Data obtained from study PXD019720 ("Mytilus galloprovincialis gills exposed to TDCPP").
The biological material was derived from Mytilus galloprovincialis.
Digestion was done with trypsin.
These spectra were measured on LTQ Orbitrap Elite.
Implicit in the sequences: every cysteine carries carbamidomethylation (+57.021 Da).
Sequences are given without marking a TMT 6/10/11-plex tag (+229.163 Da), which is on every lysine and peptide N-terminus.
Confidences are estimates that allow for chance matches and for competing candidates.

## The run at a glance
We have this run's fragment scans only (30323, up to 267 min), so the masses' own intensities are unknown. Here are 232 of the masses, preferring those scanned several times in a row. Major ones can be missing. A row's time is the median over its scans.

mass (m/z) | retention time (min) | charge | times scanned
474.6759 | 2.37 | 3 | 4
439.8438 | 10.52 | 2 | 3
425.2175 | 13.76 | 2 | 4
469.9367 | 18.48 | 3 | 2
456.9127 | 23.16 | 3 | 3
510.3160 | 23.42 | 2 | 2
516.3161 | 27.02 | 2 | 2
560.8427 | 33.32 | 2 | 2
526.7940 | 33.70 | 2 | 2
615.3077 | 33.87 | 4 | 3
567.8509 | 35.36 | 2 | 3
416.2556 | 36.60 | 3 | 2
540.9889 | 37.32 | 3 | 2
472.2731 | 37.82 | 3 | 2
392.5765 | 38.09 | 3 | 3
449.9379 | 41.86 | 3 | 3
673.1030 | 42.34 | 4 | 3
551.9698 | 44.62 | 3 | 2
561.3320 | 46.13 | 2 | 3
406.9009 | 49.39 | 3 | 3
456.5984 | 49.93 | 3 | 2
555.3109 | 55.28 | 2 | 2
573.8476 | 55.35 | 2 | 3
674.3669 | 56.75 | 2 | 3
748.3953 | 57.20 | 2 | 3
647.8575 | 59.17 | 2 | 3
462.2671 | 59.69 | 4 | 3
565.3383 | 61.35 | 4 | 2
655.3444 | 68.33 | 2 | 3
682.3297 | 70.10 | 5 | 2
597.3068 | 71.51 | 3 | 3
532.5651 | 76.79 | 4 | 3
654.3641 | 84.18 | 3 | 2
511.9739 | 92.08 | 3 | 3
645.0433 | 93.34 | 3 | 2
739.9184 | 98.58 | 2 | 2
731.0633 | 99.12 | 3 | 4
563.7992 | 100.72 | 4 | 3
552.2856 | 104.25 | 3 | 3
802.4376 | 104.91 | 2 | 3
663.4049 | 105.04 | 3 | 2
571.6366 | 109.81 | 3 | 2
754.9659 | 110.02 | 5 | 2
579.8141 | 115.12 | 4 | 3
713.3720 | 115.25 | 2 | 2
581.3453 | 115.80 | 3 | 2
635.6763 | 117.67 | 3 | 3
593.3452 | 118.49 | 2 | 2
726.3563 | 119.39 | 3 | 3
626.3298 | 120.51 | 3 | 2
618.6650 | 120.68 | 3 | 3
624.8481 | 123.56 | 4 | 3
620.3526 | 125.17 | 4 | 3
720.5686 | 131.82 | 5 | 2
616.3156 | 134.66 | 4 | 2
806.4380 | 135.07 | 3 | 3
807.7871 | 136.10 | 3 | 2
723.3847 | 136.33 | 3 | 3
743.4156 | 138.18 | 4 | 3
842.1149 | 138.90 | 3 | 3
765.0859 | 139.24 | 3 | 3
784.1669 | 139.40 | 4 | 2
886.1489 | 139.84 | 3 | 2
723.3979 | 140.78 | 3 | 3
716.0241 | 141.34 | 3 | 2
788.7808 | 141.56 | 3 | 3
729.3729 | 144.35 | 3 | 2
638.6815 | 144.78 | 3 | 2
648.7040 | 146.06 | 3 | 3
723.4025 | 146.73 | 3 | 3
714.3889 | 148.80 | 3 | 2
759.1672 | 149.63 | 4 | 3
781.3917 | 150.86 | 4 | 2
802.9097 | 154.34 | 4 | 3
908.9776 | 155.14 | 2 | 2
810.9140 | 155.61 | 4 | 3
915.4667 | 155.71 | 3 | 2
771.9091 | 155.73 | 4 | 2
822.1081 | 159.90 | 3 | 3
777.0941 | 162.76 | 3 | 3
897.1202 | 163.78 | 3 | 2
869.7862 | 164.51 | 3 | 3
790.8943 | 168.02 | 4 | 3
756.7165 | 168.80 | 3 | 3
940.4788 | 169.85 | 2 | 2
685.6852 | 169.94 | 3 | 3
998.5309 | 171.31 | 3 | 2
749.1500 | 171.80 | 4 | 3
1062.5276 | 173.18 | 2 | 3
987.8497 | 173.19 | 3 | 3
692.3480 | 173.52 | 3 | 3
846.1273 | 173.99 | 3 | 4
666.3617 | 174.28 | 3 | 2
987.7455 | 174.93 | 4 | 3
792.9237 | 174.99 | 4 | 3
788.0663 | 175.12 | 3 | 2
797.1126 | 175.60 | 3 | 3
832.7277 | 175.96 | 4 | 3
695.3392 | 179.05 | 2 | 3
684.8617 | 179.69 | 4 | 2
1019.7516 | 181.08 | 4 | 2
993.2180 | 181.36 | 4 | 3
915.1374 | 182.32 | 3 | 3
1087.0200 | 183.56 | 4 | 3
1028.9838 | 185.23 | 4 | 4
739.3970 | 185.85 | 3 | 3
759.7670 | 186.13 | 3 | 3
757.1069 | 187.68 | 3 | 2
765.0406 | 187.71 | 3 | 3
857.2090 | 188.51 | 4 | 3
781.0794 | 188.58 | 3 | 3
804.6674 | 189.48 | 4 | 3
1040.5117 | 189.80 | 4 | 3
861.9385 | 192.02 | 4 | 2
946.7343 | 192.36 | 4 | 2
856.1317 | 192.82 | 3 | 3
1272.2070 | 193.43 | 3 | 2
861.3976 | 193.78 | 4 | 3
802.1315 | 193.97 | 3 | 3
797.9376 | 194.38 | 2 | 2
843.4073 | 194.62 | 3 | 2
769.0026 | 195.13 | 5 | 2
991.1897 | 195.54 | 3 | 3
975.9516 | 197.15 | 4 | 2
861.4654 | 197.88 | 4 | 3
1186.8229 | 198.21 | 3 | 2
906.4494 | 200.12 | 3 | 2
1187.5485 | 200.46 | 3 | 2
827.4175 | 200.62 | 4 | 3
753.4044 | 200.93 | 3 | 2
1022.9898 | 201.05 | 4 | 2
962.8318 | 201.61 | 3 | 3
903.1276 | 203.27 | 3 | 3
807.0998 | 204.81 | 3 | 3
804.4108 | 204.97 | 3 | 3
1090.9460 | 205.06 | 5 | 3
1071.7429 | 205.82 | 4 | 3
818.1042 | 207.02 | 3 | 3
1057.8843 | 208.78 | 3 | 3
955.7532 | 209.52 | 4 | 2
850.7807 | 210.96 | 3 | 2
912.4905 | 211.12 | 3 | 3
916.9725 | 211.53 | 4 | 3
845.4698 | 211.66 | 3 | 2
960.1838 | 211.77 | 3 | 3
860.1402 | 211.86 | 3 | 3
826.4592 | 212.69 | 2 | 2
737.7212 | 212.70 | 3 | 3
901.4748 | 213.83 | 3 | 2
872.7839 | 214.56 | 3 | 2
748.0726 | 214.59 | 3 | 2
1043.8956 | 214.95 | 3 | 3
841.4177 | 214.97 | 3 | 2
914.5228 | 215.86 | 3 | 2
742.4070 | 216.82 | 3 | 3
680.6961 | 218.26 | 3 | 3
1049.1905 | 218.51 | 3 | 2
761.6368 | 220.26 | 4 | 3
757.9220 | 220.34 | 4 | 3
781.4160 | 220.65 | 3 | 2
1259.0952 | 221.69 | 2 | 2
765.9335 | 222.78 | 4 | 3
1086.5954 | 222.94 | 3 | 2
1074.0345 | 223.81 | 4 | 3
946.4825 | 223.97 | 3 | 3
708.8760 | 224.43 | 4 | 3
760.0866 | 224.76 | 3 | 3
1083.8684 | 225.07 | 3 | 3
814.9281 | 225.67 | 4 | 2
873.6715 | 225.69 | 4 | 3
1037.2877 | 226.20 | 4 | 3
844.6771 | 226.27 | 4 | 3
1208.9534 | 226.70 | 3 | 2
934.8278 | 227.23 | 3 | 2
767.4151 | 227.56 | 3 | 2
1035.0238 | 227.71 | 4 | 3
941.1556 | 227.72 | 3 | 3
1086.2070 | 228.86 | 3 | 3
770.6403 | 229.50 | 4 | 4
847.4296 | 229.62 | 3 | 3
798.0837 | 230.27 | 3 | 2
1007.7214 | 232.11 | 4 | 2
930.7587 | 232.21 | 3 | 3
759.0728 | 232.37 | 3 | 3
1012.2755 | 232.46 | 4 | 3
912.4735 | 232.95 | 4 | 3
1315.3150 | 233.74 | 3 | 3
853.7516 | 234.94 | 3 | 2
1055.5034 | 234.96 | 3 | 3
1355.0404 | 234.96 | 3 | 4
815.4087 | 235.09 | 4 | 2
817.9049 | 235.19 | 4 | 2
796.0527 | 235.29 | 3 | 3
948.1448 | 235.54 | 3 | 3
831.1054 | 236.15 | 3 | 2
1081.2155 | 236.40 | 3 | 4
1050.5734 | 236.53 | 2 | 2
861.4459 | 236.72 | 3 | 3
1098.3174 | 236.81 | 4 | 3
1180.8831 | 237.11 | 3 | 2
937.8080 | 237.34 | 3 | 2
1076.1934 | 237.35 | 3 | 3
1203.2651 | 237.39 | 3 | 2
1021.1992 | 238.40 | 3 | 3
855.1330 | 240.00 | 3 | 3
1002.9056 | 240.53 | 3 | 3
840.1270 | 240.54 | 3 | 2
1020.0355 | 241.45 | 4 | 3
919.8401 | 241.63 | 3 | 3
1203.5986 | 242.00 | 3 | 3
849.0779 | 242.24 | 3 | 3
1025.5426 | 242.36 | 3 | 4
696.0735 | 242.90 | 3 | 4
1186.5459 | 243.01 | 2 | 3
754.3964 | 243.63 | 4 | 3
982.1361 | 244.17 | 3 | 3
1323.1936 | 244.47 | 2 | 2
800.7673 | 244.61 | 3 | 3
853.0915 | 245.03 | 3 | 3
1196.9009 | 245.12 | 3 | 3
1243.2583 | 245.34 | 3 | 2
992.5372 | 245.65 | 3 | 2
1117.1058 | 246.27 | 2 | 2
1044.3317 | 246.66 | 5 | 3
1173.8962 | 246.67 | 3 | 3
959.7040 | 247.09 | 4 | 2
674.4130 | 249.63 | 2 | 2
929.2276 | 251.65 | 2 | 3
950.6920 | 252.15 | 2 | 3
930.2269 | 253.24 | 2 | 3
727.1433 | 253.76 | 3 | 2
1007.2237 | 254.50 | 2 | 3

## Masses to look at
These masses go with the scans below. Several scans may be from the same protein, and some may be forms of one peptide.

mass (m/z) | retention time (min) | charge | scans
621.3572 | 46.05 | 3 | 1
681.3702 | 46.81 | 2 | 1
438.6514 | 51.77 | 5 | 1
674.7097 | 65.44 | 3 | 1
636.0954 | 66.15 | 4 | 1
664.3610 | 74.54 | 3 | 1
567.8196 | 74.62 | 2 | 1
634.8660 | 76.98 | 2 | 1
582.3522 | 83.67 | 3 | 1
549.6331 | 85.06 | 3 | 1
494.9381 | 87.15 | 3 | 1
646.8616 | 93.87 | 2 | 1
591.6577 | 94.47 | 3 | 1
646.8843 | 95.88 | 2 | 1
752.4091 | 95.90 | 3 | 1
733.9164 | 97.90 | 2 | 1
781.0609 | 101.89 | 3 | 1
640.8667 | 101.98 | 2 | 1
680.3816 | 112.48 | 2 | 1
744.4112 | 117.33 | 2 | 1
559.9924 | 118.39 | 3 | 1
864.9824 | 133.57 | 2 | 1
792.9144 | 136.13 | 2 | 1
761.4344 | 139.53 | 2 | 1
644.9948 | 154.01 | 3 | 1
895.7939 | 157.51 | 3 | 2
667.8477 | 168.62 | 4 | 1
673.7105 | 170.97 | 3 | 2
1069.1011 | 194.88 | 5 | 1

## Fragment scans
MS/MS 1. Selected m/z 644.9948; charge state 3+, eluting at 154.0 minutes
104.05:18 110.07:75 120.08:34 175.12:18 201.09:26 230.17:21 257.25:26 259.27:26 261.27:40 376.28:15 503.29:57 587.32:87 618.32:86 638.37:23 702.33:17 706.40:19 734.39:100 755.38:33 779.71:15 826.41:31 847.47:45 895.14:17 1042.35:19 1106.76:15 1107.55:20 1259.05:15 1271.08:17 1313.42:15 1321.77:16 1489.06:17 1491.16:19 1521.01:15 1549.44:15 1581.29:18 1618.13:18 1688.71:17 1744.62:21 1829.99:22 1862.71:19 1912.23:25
First choice: DLEFIMEAHN[Deamidated]GLSAR
Posterior probability: 0.99
From: phosphoenolpyruvate mutase (MGAL_10B037203, A0A8B6HP01)
Peak assignments: [(175.12, "y1+ +R"), (503.29, "y5+"), (618.32, "y6+ +N[Deamidated]"), (755.38, "y7+ +H"), (826.41, "y8+ +A"), (587.32, "b3+ +DLE"), (734.39, "b4+ +F"), (847.47, "b5+ +I"), (1107.55, "b7+ +ME"), (706.40, "a4+"), (201.09, "int EA"), (104.05, "immonium M"), (110.07, "immonium H"), (120.08, "immonium F"), (230.17, "whole tag")]

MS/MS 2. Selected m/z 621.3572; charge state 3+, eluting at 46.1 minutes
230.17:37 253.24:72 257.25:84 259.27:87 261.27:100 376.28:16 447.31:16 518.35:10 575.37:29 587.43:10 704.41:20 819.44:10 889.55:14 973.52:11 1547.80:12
First choice: KSTNGPDEGAAK
Posterior probability: 0.99
From: Chromobox protein 1 (MGAL_10B053858, A0A8B6FQN7)
Peak assignments: [(376.28, "y1+ +K"), (447.31, "y2+ +A"), (518.35, "y3+ +A"), (575.37, "y4+ +G"), (704.41, "y5+ +E"), (819.44, "y6+ +D"), (973.52, "y8+ +GP"), (587.43, "b1+ +K"), (889.55, "b4+ +STN"), (230.17, "whole tag")]

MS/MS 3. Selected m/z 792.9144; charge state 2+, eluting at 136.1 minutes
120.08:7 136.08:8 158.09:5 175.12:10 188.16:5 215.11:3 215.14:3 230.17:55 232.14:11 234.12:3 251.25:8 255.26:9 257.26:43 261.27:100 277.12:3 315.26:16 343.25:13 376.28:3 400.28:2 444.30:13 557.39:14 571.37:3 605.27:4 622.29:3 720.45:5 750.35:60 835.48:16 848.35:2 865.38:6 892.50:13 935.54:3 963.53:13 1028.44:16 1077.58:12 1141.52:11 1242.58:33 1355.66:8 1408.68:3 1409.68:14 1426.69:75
First choice: ITLYDGANFEGR
Posterior probability: 0.99
From: a variant or close relative of Beta/gamma crystallin 'Greek key' domain-containing protein (MGAL_10B016810, A0A8B6BM26)
Peak assignments: [(175.12, "y1+ +R"), (232.14, "y2+ +G"), (622.29, "y5+ +NFE"), (750.35, "y7+ +GA"), (865.38, "y8+ +D"), (1028.44, "y9+ +Y"), (1141.52, "y10+ +L"), (1242.58, "y11+ +T"), (343.25, "b1+ +I"), (444.30, "b2+ +T"), (557.39, "b3+ +L"), (720.45, "b4+ +Y"), (835.48, "b5+ +D"), (892.50, "b6+ +G"), (963.53, "b7+ +A"), (1077.58, "b8+ +N"), (158.09, "y1-NH3+"), (215.11, "y2-NH3+"), (605.27, "y5-NH3+"), (848.35, "y8-NH3+"), (315.26, "a1+"), (935.54, "a7+"), (215.14, "int TL"), (277.12, "int FE"), (120.08, "immonium F"), (136.08, "immonium Y"), (230.17, "whole tag")]

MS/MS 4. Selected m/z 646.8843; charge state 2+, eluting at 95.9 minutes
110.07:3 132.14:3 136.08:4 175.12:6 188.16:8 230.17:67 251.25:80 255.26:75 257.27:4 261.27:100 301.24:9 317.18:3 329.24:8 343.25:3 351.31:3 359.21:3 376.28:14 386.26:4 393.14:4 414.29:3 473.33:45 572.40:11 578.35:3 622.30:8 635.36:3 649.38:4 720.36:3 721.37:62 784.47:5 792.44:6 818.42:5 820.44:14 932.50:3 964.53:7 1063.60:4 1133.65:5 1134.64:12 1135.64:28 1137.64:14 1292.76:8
First choice: VGGYDVPK
Posterior probability: 0.99
From: Steroid 21-hydroxylase (MGAL_10B042618, A0A8B6EI42)
Peak assignments: [(376.28, "y1+ +K"), (473.33, "y2+ +P"), (572.40, "y3+ +V"), (964.53, "y7+"), (329.24, "b1+ +V"), (386.26, "b2+ +G"), (721.37, "b5+ +GYD"), (820.44, "b6+ +V"), (301.24, "a1+"), (792.44, "a6+"), (1292.76, "parent+"), (393.14, "int GGYD"), (136.08, "immonium Y"), (230.17, "whole tag")]

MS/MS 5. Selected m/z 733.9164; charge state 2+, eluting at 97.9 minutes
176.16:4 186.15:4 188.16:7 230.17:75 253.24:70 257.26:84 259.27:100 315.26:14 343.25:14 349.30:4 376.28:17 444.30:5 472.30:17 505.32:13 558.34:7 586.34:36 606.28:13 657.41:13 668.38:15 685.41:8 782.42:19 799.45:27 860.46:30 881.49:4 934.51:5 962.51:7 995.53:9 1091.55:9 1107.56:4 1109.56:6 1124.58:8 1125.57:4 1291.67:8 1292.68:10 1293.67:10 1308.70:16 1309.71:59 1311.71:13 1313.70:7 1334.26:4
First choice: LENVNYEK
Posterior probability: 0.99
From: glutamine--fructose-6-phosphate transaminase (isomerizing) (MGAL_10B057027, A0A8B6ETS8)
Peak assignments: [(376.28, "y1+ +K"), (505.32, "y2+ +E"), (668.38, "y3+ +Y"), (782.42, "y4+ +N"), (881.49, "y5+ +V"), (995.53, "y6+ +N"), (1124.58, "y7+ +E"), (343.25, "b1+ +L"), (472.30, "b2+ +E"), (586.34, "b3+ +N"), (685.41, "b4+ +V"), (799.45, "b5+ +N"), (962.51, "b6+ +Y"), (1091.55, "b7+ +E"), (315.26, "a1+"), (444.30, "a2+"), (558.34, "a3+"), (657.41, "a4+"), (934.51, "a6+"), (230.17, "whole tag")]

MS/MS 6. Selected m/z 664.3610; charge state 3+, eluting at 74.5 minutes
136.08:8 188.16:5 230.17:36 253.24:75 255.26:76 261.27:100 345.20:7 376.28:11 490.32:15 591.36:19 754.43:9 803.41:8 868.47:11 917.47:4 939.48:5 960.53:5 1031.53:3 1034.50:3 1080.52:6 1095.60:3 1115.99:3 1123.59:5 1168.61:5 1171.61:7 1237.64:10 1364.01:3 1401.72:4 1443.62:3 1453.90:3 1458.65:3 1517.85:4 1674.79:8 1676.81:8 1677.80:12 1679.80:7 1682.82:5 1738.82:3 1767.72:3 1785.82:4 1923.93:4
First choice: DKEEYNYTNK
Posterior probability: 0.99
From: Microtubule-associated protein Jupiter (MGAL_10B036561, A0A8B6CE16)
Peak assignments: [(376.28, "y1+ +K"), (490.32, "y2+ +N"), (591.36, "y3+ +T"), (754.43, "y4+ +Y"), (868.47, "y5+ +N"), (1031.53, "y6+ +Y"), (345.20, "b1+ +D"), (960.53, "b4+ +KEE"), (1123.59, "b5+ +Y"), (1237.64, "b6+ +N"), (1095.60, "a5+"), (136.08, "immonium Y"), (230.17, "whole tag")]

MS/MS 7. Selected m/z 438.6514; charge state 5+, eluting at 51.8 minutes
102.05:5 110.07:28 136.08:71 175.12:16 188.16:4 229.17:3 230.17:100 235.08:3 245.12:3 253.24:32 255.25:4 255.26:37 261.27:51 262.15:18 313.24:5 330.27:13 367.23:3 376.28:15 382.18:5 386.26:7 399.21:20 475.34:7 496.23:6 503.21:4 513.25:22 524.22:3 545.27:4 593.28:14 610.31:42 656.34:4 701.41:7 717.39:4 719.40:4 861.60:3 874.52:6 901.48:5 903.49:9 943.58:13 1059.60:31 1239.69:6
First choice: KIEDDYKPNHSR
Posterior probability: 0.99
From: LIM domain-binding protein 3 (MGAL_10B062920, A0A8B6DNG4)
Peak assignments: [(175.12, "y1+ +R"), (262.15, "y2+ +S"), (399.21, "y3+ +H"), (513.25, "y4+ +N"), (610.31, "y5+ +P"), (1059.60, "b5+"), (245.12, "y2-NH3+"), (382.18, "y3-NH3+"), (496.23, "y4-NH3+"), (593.28, "y5-NH3+"), (102.05, "immonium E"), (110.07, "immonium H"), (136.08, "immonium Y"), (230.17, "whole tag")]

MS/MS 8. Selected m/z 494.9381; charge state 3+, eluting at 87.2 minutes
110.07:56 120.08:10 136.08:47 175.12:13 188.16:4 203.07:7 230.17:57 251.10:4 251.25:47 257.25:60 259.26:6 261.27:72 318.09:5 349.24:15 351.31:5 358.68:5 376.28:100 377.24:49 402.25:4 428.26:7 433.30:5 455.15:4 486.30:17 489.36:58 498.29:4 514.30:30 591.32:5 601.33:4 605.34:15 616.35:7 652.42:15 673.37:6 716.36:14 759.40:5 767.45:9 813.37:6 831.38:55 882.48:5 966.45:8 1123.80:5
First choice: FHSDDYIK
Posterior probability: 0.99
From: Histone deacetylase (MGAL_10B094344, A0A8B6CG13)
Peak assignments: [(376.28, "y1+ +K"), (489.36, "y2+ +I"), (652.42, "y3+ +Y"), (767.45, "y4+ +D"), (882.48, "y5+ +D"), (377.24, "b1+ +F"), (514.30, "b2+ +H"), (601.33, "b3+ +S"), (716.36, "b4+ +D"), (358.68, "b4++"), (831.38, "b5+ +D"), (813.37, "b5-H2O+"), (349.24, "a1+"), (486.30, "a2+"), (203.07, "int SD"), (318.09, "int SDD"), (455.15, "int HSDD"), (110.07, "immonium H"), (120.08, "immonium F"), (136.08, "immonium Y"), (230.17, "whole tag")]

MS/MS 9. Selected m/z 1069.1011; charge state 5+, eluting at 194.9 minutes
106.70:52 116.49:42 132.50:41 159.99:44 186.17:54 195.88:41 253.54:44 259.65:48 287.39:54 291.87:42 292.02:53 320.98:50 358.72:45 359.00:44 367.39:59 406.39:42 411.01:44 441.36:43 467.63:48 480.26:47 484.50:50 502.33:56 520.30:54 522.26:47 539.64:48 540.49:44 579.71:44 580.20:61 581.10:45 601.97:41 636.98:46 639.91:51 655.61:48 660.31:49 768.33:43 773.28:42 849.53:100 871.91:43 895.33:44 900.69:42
First choice: unknown

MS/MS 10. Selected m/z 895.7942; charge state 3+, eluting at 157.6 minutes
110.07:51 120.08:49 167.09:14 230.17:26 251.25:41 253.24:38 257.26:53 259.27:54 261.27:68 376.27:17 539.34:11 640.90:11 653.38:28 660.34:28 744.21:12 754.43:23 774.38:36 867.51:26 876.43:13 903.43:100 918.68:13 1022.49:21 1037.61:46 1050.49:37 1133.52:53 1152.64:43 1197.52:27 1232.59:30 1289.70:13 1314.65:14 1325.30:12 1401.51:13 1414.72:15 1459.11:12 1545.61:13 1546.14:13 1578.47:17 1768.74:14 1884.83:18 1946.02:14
First choice: SDLDNEFM[Oxidation]VVHN[Deamidated]GIITNYK picked at isotope +1
Posterior probability: 0.90
From: glutamine--fructose-6-phosphate transaminase (isomerizing) (MGAL_10B057027, A0A8B6ETS8)
Peak assignments: [(376.27, "y1+ +K"), (539.34, "y2+ +Y"), (653.38, "y3+ +N"), (754.43, "y4+ +T"), (867.51, "y5+ +I"), (1037.61, "y7+ +GI"), (1152.64, "y8+ +N[Deamidated]"), (1289.70, "y9+ +H"), (660.34, "b4+"), (774.38, "b5+ +N"), (903.43, "b6+ +E"), (1050.49, "b7+ +F"), (1197.52, "b8+ +M[Oxidation]"), (1133.52, "b8-CH4SO+"), (1232.59, "b9-CH4SO+"), (1022.49, "a7+"), (110.07, "immonium H"), (120.08, "immonium F"), (230.17, "whole tag")]

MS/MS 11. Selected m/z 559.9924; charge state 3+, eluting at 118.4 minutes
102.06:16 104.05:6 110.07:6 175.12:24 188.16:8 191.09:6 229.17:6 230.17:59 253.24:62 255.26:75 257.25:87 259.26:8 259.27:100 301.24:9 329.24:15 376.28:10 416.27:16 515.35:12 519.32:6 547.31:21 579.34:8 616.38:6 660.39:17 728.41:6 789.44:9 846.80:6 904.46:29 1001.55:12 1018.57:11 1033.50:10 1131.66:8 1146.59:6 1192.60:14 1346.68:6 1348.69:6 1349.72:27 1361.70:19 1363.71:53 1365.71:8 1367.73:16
First choice: VSMLEDEIKR
Posterior probability: 0.99
From: glutamine--fructose-6-phosphate transaminase (isomerizing) (MGAL_10B057027, A0A8B6ETS8)
Peak assignments: [(175.12, "y1+ +R"), (1018.57, "y6+"), (1131.66, "y7+ +L"), (1349.72, "y9+ +SM"), (329.24, "b1+ +V"), (416.27, "b2+ +S"), (547.31, "b3+ +M"), (660.39, "b4+ +L"), (789.44, "b5+ +E"), (904.46, "b6+ +D"), (1033.50, "b7+ +E"), (1146.59, "b8+ +I"), (515.35, "y2-NH3+"), (1001.55, "y6-NH3+"), (301.24, "a1+"), (519.32, "a3+"), (102.06, "immonium E"), (104.05, "immonium M"), (230.17, "whole tag")]

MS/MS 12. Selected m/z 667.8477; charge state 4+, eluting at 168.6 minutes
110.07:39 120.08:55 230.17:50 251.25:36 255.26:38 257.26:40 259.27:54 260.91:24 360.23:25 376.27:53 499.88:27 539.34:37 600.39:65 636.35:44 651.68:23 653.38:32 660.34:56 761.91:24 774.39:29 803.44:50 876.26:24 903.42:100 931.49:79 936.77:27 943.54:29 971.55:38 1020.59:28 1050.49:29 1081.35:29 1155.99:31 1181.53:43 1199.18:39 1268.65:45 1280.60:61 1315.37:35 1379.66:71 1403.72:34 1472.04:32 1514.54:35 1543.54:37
First choice: SDLDNEFMVVHN[Deamidated]GIITNYK
Posterior probability: 0.90
From: glutamine--fructose-6-phosphate transaminase (isomerizing) (MGAL_10B057027, A0A8B6ETS8)
Peak assignments: [(376.27, "y1+ +K"), (539.34, "y2+ +Y"), (653.38, "y3+ +N"), (660.34, "b4+"), (774.39, "b5+ +N"), (903.42, "b6+ +E"), (1050.49, "b7+ +F"), (1181.53, "b8+ +M"), (1280.60, "b9+ +V"), (1379.66, "b10+ +V"), (636.35, "y3-NH3+"), (1020.59, "y7-NH3+"), (110.07, "immonium H"), (120.08, "immonium F"), (230.17, "whole tag")]

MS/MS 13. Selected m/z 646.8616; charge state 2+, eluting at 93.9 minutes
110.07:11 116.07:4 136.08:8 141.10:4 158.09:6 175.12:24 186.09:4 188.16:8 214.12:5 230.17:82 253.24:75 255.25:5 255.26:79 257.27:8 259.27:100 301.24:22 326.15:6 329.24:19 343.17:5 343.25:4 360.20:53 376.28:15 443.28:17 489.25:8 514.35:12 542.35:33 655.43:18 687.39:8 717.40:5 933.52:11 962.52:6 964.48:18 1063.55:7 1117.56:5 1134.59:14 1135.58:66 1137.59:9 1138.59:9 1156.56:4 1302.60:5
First choice: VNVIYDGQR
Posterior probability: 0.99
From: ELAV like protein 2/3/4 (MGAL_10B026600, A0A8B6C6U9)
Peak assignments: [(175.12, "y1+ +R"), (360.20, "y3+ +GQ"), (964.48, "y8+"), (329.24, "b1+ +V"), (443.28, "b2+ +N"), (542.35, "b3+ +V"), (655.43, "b4+ +I"), (933.52, "b6+ +YD"), (158.09, "y1-NH3+"), (343.17, "y3-NH3+"), (301.24, "a1+"), (514.35, "a3+"), (136.08, "immonium Y"), (230.17, "whole tag")]

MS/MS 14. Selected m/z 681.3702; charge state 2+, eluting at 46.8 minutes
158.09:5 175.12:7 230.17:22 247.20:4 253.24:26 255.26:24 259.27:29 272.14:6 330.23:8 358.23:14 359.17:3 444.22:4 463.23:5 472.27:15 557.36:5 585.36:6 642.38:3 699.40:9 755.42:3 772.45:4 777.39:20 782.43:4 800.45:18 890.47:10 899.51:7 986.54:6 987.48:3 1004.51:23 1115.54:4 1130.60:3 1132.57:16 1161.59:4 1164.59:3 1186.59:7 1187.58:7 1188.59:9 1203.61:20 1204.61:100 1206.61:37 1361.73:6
First choice: QNIGGTVSSGGR
Posterior probability: 0.99
From: Uncharacterized protein (MGAL_10B038214, A0A8B6CNY4)
Peak assignments: [(175.12, "y1+ +R"), (463.23, "y5+"), (777.39, "y9+"), (890.47, "y10+ +I"), (1004.51, "y11+ +N"), (358.23, "b1+ +Q"), (472.27, "b2+ +N"), (585.36, "b3+ +I"), (642.38, "b4+ +G"), (699.40, "b5+ +G"), (800.45, "b6+ +T"), (899.51, "b7+ +V"), (986.54, "b8+ +S"), (1130.60, "b10+ +SG"), (158.09, "y1-NH3+"), (272.14, "y3-NH3+"), (359.17, "y4-NH3+"), (987.48, "y11-NH3+"), (782.43, "b6-H2O+"), (330.23, "a1+"), (557.36, "a3+"), (772.45, "a6+"), (1361.73, "parent+"), (230.17, "whole tag")]

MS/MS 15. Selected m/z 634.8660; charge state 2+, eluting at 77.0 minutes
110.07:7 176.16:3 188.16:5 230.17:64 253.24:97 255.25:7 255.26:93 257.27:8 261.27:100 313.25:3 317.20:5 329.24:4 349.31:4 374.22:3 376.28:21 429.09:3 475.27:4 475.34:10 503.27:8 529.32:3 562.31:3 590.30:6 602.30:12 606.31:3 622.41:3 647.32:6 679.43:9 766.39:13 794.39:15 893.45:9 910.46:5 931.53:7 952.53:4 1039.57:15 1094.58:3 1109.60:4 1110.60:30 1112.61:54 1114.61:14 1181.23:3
First choice: SGSEGFVK
Posterior probability: 0.90
From: Protein HTATIP2 (MGAL_10B054759, A0A8B6GB52)
Peak assignments: [(376.28, "y1+ +K"), (475.34, "y2+ +V"), (622.41, "y3+ +F"), (679.43, "y4+ +G"), (952.53, "y7+ +GSE"), (317.20, "b1+ +S"), (374.22, "b2+ +G"), (590.30, "b4+ +SE"), (647.32, "b5+ +G"), (794.39, "b6+ +F"), (893.45, "b7+ +V"), (562.31, "a4+"), (766.39, "a6+"), (230.17, "whole tag")]

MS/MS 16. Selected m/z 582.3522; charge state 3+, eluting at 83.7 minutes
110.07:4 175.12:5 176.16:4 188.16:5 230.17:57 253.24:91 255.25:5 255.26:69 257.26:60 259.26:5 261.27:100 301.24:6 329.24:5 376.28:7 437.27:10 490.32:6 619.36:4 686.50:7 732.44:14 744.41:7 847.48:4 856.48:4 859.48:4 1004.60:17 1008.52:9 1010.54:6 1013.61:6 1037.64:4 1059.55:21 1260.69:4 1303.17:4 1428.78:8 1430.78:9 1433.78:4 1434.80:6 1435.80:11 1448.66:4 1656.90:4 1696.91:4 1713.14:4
First choice: VKPDDLENK
Posterior probability: 0.90
From: Sulfinoalanine decarboxylase (MGAL_10B064223, A0A8B6FGU2)
Peak assignments: [(376.28, "y1+ +K"), (490.32, "y2+ +N"), (619.36, "y3+ +E"), (732.44, "y4+ +L"), (847.48, "y5+ +D"), (1059.55, "y7+ +PD"), (329.24, "b1+ +V"), (686.50, "b2+ +K"), (1013.61, "b5+ +PDD"), (301.24, "a1+"), (230.17, "whole tag")]

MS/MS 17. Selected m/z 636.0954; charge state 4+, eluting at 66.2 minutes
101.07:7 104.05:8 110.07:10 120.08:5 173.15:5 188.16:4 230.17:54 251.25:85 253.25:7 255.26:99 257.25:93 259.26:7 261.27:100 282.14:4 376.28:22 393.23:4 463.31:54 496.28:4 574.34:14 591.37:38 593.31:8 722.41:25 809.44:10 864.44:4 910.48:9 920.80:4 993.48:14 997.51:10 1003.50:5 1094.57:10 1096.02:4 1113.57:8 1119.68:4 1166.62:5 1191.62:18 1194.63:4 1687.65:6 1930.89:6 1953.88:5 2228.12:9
First choice: YAERDEKPPSTSMQSK
Posterior probability: 0.99
From: LIM domain-binding protein 3 (MGAL_10B062920, A0A8B6DNG4)
Peak assignments: [(376.28, "y1+ +K"), (463.31, "y2+ +S"), (591.37, "y3+ +Q"), (722.41, "y4+ +M"), (809.44, "y5+ +S"), (910.48, "y6+ +T"), (997.51, "y7+ +S"), (1094.57, "y8+ +P"), (1191.62, "y9+ +P"), (393.23, "b1+ +Y"), (593.31, "b3+ +AE"), (864.44, "b5+ +RD"), (993.48, "b6+ +E"), (574.34, "y3-NH3+"), (282.14, "int PPS"), (101.07, "immonium Q"), (104.05, "immonium M"), (230.17, "whole tag")]

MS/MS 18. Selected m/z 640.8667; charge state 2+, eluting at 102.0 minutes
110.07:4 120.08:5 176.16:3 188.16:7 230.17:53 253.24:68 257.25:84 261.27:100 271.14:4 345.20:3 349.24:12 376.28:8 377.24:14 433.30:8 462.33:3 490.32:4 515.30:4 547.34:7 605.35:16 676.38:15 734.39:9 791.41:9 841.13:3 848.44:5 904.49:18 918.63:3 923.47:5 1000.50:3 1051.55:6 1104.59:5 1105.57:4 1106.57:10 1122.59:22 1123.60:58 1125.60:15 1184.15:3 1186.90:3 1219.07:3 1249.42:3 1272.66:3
First choice: FLDENGK
Posterior probability: 0.98
From: Steroid 21-hydroxylase (MGAL_10B042618, A0A8B6EI42)
Peak assignments: [(376.28, "y1+ +K"), (433.30, "y2+ +G"), (547.34, "y3+ +N"), (676.38, "y4+ +E"), (791.41, "y5+ +D"), (904.49, "y6+ +L"), (377.24, "b1+ +F"), (490.32, "b2+ +L"), (605.35, "b3+ +D"), (734.39, "b4+ +E"), (848.44, "b5+ +N"), (349.24, "a1+"), (462.33, "a2+"), (120.08, "immonium F"), (230.17, "whole tag")]

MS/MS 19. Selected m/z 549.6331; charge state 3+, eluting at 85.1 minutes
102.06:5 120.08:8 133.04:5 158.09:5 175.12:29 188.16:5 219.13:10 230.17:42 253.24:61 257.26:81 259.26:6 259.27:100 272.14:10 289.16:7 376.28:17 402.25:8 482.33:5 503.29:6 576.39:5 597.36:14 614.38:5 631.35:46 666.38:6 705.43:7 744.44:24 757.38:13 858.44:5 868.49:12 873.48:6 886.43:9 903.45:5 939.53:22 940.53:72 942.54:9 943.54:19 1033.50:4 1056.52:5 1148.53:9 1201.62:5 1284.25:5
First choice: LRDCELGATLNR
Posterior probability: 0.99
From: Serrate RNA effector molecule homolog (MGAL_10B021945, A0A8B6DIC8)
Peak assignments: [(175.12, "y1+ +R"), (289.16, "y2+ +N"), (402.25, "y3+ +L"), (503.29, "y4+ +T"), (631.35, "y6+ +GA"), (744.44, "y7+ +L"), (873.48, "y8+ +E"), (1033.50, "y9+ +C"), (1148.53, "y10+ +D"), (614.38, "b3+ +LRD"), (903.45, "b5+ +CE"), (158.09, "y1-NH3+"), (272.14, "y2-NH3+"), (482.33, "b2-NH3+"), (597.36, "b3-NH3+"), (757.38, "b4-NH3+"), (886.43, "b5-NH3+"), (102.06, "immonium E"), (133.04, "immonium C(cam)"), (230.17, "whole tag")]

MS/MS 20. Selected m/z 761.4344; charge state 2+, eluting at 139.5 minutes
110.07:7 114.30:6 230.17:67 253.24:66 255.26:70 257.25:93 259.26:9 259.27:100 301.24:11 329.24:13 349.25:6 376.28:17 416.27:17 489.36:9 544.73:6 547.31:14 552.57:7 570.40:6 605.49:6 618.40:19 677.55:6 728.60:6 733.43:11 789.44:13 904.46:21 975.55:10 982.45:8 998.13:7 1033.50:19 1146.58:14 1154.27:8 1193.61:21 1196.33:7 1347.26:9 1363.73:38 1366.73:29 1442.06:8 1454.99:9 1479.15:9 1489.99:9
Against scan 11, this peptide measures about 156.10 Da lighter. Recurring here: scan 11's b1+, b2+, b3+, b5+, b6+, b7+ and b8+. Moved by the same mass: that scan's y7+ to 975.55 (y6+ here), y9+ to 1193.61 (y8+ here).
First choice: VSMLEDEIK
Posterior probability: 0.99
From: glutamine--fructose-6-phosphate transaminase (isomerizing) (MGAL_10B057027, A0A8B6ETS8)
Peak assignments: [(376.28, "y1+ +K"), (489.36, "y2+ +I"), (618.40, "y3+ +E"), (733.43, "y4+ +D"), (975.55, "y6+ +LE"), (1193.61, "y8+ +SM"), (329.24, "b1+ +V"), (416.27, "b2+ +S"), (547.31, "b3+ +M"), (789.44, "b5+ +LE"), (904.46, "b6+ +D"), (1033.50, "b7+ +E"), (1146.58, "b8+ +I"), (301.24, "a1+"), (230.17, "whole tag")]

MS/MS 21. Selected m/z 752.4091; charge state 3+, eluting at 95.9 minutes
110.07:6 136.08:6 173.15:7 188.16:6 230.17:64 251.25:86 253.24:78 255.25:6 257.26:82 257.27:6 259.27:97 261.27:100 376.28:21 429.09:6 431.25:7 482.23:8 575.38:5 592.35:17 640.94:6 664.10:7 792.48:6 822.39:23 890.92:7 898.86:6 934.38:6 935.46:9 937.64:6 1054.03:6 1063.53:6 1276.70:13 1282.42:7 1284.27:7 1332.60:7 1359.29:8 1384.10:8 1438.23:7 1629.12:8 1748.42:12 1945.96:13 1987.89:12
First choice: SNFEDLQNEKSEK
Posterior probability: 0.90
From: Sperm microtubule inner protein 1 C-terminal domain-containing protein (MGAL_10B024071, A0A8B6G6D6)
Peak assignments: [(376.28, "y1+ +K"), (592.35, "y3+ +SE"), (431.25, "b2+ +SN"), (822.39, "b5+ +FED"), (935.46, "b6+ +L"), (1063.53, "b7+ +Q"), (230.17, "whole tag")]

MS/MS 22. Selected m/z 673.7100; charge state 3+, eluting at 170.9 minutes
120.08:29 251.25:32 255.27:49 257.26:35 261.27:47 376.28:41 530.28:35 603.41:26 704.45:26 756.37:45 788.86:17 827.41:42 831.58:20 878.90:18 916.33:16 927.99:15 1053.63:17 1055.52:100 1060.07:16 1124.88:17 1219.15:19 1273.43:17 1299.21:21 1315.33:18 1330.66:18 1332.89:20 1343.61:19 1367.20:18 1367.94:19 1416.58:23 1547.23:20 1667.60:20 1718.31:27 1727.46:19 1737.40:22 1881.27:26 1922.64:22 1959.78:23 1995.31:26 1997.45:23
First choice: ENGPEALDLFTQVK
Posterior probability: 0.99
From: Aldehyde dehydrogenase family 9 member A1 (MGAL_10B043331, A0A8B6HMG6)
Peak assignments: [(376.28, "y1+ +K"), (603.41, "y3+ +QV"), (704.45, "y4+ +T"), (530.28, "b3+ +ENG"), (756.37, "b5+ +PE"), (827.41, "b6+ +A"), (1055.52, "b8+ +LD"), (120.08, "immonium F")]

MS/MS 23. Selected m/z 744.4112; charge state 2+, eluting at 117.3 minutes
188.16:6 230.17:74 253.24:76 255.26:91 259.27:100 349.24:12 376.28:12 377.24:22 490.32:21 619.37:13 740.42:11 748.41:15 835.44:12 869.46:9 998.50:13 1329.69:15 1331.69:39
First choice: FLEESYNK
Posterior probability: 0.99
From: Sperm microtubule inner protein 1 C-terminal domain-containing protein (MGAL_10B024071, A0A8B6G6D6)
Peak assignments: [(376.28, "y1+ +K"), (740.42, "y4+ +SYN"), (869.46, "y5+ +E"), (377.24, "b1+ +F"), (490.32, "b2+ +L"), (619.37, "b3+ +E"), (748.41, "b4+ +E"), (835.44, "b5+ +S"), (998.50, "b6+ +Y"), (349.24, "a1+"), (230.17, "whole tag")]

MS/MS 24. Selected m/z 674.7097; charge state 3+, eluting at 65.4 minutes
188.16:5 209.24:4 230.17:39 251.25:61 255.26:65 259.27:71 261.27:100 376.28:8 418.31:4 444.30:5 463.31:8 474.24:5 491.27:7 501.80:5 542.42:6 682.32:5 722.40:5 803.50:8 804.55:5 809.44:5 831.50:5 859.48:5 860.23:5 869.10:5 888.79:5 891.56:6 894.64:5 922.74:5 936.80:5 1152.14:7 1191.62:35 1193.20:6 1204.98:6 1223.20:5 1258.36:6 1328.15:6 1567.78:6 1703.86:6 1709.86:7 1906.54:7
Against scan 17, the neutral mass is about 519.25 Da lighter. Recurring here: scan 17's y1+, y2+, y4+, y5+ and y9+. Shifted by that mass: that scan's b6+ to 474.24 (b2+ here).
First choice: DEKPPSTSMQSK
Posterior probability: 0.90
From: LIM domain-binding protein 3 (MGAL_10B062920, A0A8B6DNG4)
Peak assignments: [(376.28, "y1+ +K"), (463.31, "y2+ +S"), (722.40, "y4+ +MQ"), (809.44, "y5+ +S"), (1191.62, "y9+"), (474.24, "b2+ +DE"), (831.50, "b3+ +K"), (803.50, "a3+"), (230.17, "whole tag")]

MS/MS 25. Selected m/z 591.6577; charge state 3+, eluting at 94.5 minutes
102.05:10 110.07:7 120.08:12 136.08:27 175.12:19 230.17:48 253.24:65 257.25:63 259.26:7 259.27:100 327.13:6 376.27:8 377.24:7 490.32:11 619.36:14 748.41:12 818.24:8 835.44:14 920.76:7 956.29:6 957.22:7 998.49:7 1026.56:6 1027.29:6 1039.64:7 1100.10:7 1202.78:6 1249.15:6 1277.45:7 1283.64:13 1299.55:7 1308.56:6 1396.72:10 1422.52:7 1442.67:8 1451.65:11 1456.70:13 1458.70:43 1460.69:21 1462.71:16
Against scan 23, the neutral mass is about 285.14 Da heavier. The peaks in common include scan 23's b1+, b2+, b3+, b4+, b5+ and b6+.
First choice: FLEESYNKER
Posterior probability: 0.99
From: Sperm microtubule inner protein 1 C-terminal domain-containing protein (MGAL_10B024071, A0A8B6G6D6)
Peak assignments: [(175.12, "y1+ +R"), (1283.64, "y8+"), (1396.72, "y9+ +L"), (377.24, "b1+ +F"), (490.32, "b2+ +L"), (619.36, "b3+ +E"), (748.41, "b4+ +E"), (835.44, "b5+ +S"), (998.49, "b6+ +Y"), (102.05, "immonium E"), (120.08, "immonium F"), (136.08, "immonium Y"), (230.17, "whole tag")]

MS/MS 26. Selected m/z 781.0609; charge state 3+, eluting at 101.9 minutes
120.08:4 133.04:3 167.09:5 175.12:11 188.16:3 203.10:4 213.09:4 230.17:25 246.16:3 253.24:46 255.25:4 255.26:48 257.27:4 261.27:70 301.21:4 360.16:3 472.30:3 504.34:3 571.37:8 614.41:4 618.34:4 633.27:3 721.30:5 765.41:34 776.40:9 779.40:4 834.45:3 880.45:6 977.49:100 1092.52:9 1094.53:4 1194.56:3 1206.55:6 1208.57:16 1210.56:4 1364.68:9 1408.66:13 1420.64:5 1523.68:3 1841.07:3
First choice: ACKDSQTDPDFCIVAR
Posterior probability: 0.99
From: phosphoenolpyruvate mutase (MGAL_10B037203, A0A8B6HP01)
Peak assignments: [(175.12, "y1+ +R"), (246.16, "y2+ +A"), (618.34, "y5+ +CIV"), (765.41, "y6+ +F"), (977.49, "y8+ +PD"), (1092.52, "y9+ +D"), (1408.66, "y12+ +SQT"), (1523.68, "y13+ +D"), (301.21, "b1+ +A"), (1364.68, "b8+"), (360.16, "int PDF"), (633.27, "int PDFCI"), (120.08, "immonium F"), (133.04, "immonium C(cam)"), (230.17, "whole tag")]

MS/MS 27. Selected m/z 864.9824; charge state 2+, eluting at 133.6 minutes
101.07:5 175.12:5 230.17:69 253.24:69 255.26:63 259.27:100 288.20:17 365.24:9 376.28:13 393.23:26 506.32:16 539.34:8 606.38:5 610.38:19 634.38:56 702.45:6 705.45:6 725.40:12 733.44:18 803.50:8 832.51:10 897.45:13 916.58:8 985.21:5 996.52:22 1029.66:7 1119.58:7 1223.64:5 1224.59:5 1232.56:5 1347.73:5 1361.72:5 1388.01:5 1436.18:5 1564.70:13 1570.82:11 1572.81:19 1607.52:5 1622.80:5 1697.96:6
First choice: YLQVVGDDAYK
Posterior probability: 0.99
From: P2X purinoceptor 4 (MGAL_10B001198, A0A8B6FNM2)
Peak assignments: [(376.28, "y1+ +K"), (539.34, "y2+ +Y"), (610.38, "y3+ +A"), (725.40, "y4+ +D"), (897.45, "y6+ +GD"), (996.52, "y7+ +V"), (1223.64, "y9+ +QV"), (393.23, "b1+ +Y"), (506.32, "b2+ +L"), (634.38, "b3+ +Q"), (733.44, "b4+ +V"), (832.51, "b5+ +V"), (1119.58, "b8+ +GDD"), (365.24, "a1+"), (606.38, "a3+"), (705.45, "a4+"), (101.07, "immonium Q"), (230.17, "whole tag")]

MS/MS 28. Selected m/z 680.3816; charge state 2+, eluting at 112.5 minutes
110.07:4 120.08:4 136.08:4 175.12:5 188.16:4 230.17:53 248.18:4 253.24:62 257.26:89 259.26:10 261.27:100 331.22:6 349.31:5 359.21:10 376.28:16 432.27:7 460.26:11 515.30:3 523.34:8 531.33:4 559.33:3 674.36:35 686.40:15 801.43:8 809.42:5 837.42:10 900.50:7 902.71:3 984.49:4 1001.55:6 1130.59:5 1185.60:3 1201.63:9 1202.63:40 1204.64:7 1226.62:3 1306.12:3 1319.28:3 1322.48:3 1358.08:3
First choice: ETVDYFK
Posterior probability: 0.99
From: DUF19 domain-containing protein (MGAL_10B034841, A0A8B6FF04)
Peak assignments: [(376.28, "y1+ +K"), (523.34, "y2+ +F"), (686.40, "y3+ +Y"), (801.43, "y4+ +D"), (900.50, "y5+ +V"), (1001.55, "y6+ +T"), (359.21, "b1+ +E"), (460.26, "b2+ +T"), (559.33, "b3+ +V"), (674.36, "b4+ +D"), (837.42, "b5+ +Y"), (984.49, "b6+ +F"), (331.22, "a1+"), (432.27, "a2+"), (531.33, "a3+"), (809.42, "a5+"), (120.08, "immonium F"), (136.08, "immonium Y"), (230.17, "whole tag")]

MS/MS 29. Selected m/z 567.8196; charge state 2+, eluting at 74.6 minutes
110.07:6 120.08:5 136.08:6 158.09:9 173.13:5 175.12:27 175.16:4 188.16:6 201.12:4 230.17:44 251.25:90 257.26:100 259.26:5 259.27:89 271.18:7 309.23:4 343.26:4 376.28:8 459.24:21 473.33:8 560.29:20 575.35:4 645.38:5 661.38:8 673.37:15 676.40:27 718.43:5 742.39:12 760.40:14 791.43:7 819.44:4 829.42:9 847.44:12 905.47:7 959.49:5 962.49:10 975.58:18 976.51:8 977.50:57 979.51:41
First choice: NDTLSSLR
Posterior probability: 0.99
From: Beta/gamma crystallin 'Greek key' domain-containing protein (MGAL_10B016810, A0A8B6BM26)
Peak assignments: [(175.12, "y1+ +R"), (575.35, "y5+"), (676.40, "y6+ +T"), (791.43, "y7+ +D"), (459.24, "b2+ +ND"), (560.29, "b3+ +T"), (673.37, "b4+ +L"), (760.40, "b5+ +S"), (847.44, "b6+ +S"), (158.09, "y1-NH3+"), (271.18, "y2-NH3+"), (742.39, "b5-H2O+"), (829.42, "b6-H2O+"), (645.38, "a4+"), (819.44, "a6+"), (230.17, "whole tag")]

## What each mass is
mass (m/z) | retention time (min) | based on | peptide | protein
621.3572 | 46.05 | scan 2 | KSTNGPDEGAAK | Chromobox protein 1 (A0A8B6FQN7)
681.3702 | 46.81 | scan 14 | QNIGGTVSSGGR | Uncharacterized protein (A0A8B6CNY4)
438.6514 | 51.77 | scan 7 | KIEDDYKPNHSR | LIM domain-binding protein 3 (A0A8B6DNG4)
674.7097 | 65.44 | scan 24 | DEKPPSTSMQSK | LIM domain-binding protein 3 (A0A8B6DNG4)
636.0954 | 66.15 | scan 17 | YAERDEKPPSTSMQSK | LIM domain-binding protein 3 (A0A8B6DNG4)
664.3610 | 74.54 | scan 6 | DKEEYNYTNK | Microtubule-associated protein Jupiter (A0A8B6CE16)
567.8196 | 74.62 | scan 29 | NDTLSSLR | Beta/gamma crystallin 'Greek key' domain-containing protein (A0A8B6BM26)
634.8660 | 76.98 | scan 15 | SGSEGFVK | Protein HTATIP2 (A0A8B6GB52)
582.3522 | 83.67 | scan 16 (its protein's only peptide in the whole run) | VKPDDLENK | Sulfinoalanine decarboxylase (A0A8B6FGU2) (rests on one peptide)
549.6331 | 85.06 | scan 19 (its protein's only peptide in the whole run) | LRDCELGATLNR | Serrate RNA effector molecule homolog (A0A8B6DIC8) (rests on one peptide)
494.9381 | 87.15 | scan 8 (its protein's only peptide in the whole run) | FHSDDYIK | Histone deacetylase (A0A8B6CG13) (rests on one peptide)
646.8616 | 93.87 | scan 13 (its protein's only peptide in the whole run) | VNVIYDGQR | ELAV like protein 2/3/4 (A0A8B6C6U9) (rests on one peptide)
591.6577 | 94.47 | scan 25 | FLEESYNKER | Sperm microtubule inner protein 1 C-terminal domain-containing protein (A0A8B6G6D6)
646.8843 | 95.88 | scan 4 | VGGYDVPK | Steroid 21-hydroxylase (A0A8B6EI42)
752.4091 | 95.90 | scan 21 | SNFEDLQNEKSEK | Sperm microtubule inner protein 1 C-terminal domain-containing protein (A0A8B6G6D6)
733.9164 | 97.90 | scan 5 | LENVNYEK | glutamine--fructose-6-phosphate transaminase (isomerizing) (A0A8B6ETS8)
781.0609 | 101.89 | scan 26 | ACKDSQTDPDFCIVAR | phosphoenolpyruvate mutase (A0A8B6HP01)
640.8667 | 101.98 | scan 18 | FLDENGK | Steroid 21-hydroxylase (A0A8B6EI42)
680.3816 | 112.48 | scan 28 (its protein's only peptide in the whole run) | ETVDYFK | DUF19 domain-containing protein (A0A8B6FF04) (rests on one peptide)
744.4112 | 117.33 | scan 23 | FLEESYNK | Sperm microtubule inner protein 1 C-terminal domain-containing protein (A0A8B6G6D6)
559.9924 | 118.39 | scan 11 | VSMLEDEIKR | glutamine--fructose-6-phosphate transaminase (isomerizing) (A0A8B6ETS8)
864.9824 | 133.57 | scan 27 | YLQVVGDDAYK | P2X purinoceptor 4 (A0A8B6FNM2)
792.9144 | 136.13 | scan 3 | ITLYDGANFEGR | a variant or close relative of Beta/gamma crystallin 'Greek key' domain-containing protein (A0A8B6BM26)
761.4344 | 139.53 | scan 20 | VSMLEDEIK | glutamine--fructose-6-phosphate transaminase (isomerizing) (A0A8B6ETS8)
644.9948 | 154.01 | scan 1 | DLEFIMEAHN[Deamidated]GLSAR | phosphoenolpyruvate mutase (A0A8B6HP01)
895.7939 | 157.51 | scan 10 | SDLDNEFM[Oxidation]VVHN[Deamidated]GIITNYK picked at isotope +1 | glutamine--fructose-6-phosphate transaminase (isomerizing) (A0A8B6ETS8)
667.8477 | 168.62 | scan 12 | SDLDNEFMVVHN[Deamidated]GIITNYK | glutamine--fructose-6-phosphate transaminase (isomerizing) (A0A8B6ETS8)
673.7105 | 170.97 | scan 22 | ENGPEALDLFTQVK | Aldehyde dehydrogenase family 9 member A1 (A0A8B6HMG6)
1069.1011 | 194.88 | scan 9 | no label | -

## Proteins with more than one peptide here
- Scans 1 and 26: 2 peptides of phosphoenolpyruvate mutase (MGAL_10B037203, A0A8B6HP01). These scans cover residues 53-67 and 178-193 of its 329 residues.
- Scans 3 and 29: 2 peptides of Beta/gamma crystallin 'Greek key' domain-containing protein (MGAL_10B016810, A0A8B6BM26) or of its close relatives.
- Scans 4 and 18: 2 peptides of Steroid 21-hydroxylase (MGAL_10B042618, A0A8B6EI42). These scans cover residues 385-392 and 421-427 of its 502 residues.
- Scans 5, 10, 11, 12 and 20: 4 peptides of glutamine--fructose-6-phosphate transaminase (isomerizing) (MGAL_10B057027, A0A8B6ETS8). These scans cover residues 71-88 and 117-135 of its 207 residues.
- Scans 7, 17 and 24: 3 peptides of LIM domain-binding protein 3 (MGAL_10B062920, A0A8B6DNG4). These scans cover residues 59-74 and 184-195 of its 483 residues.
- Scans 21, 23 and 25: 3 peptides of Sperm microtubule inner protein 1 C-terminal domain-containing protein (MGAL_10B024071, A0A8B6G6D6). These scans cover residues 14-23 and 82-94 of its 193 residues.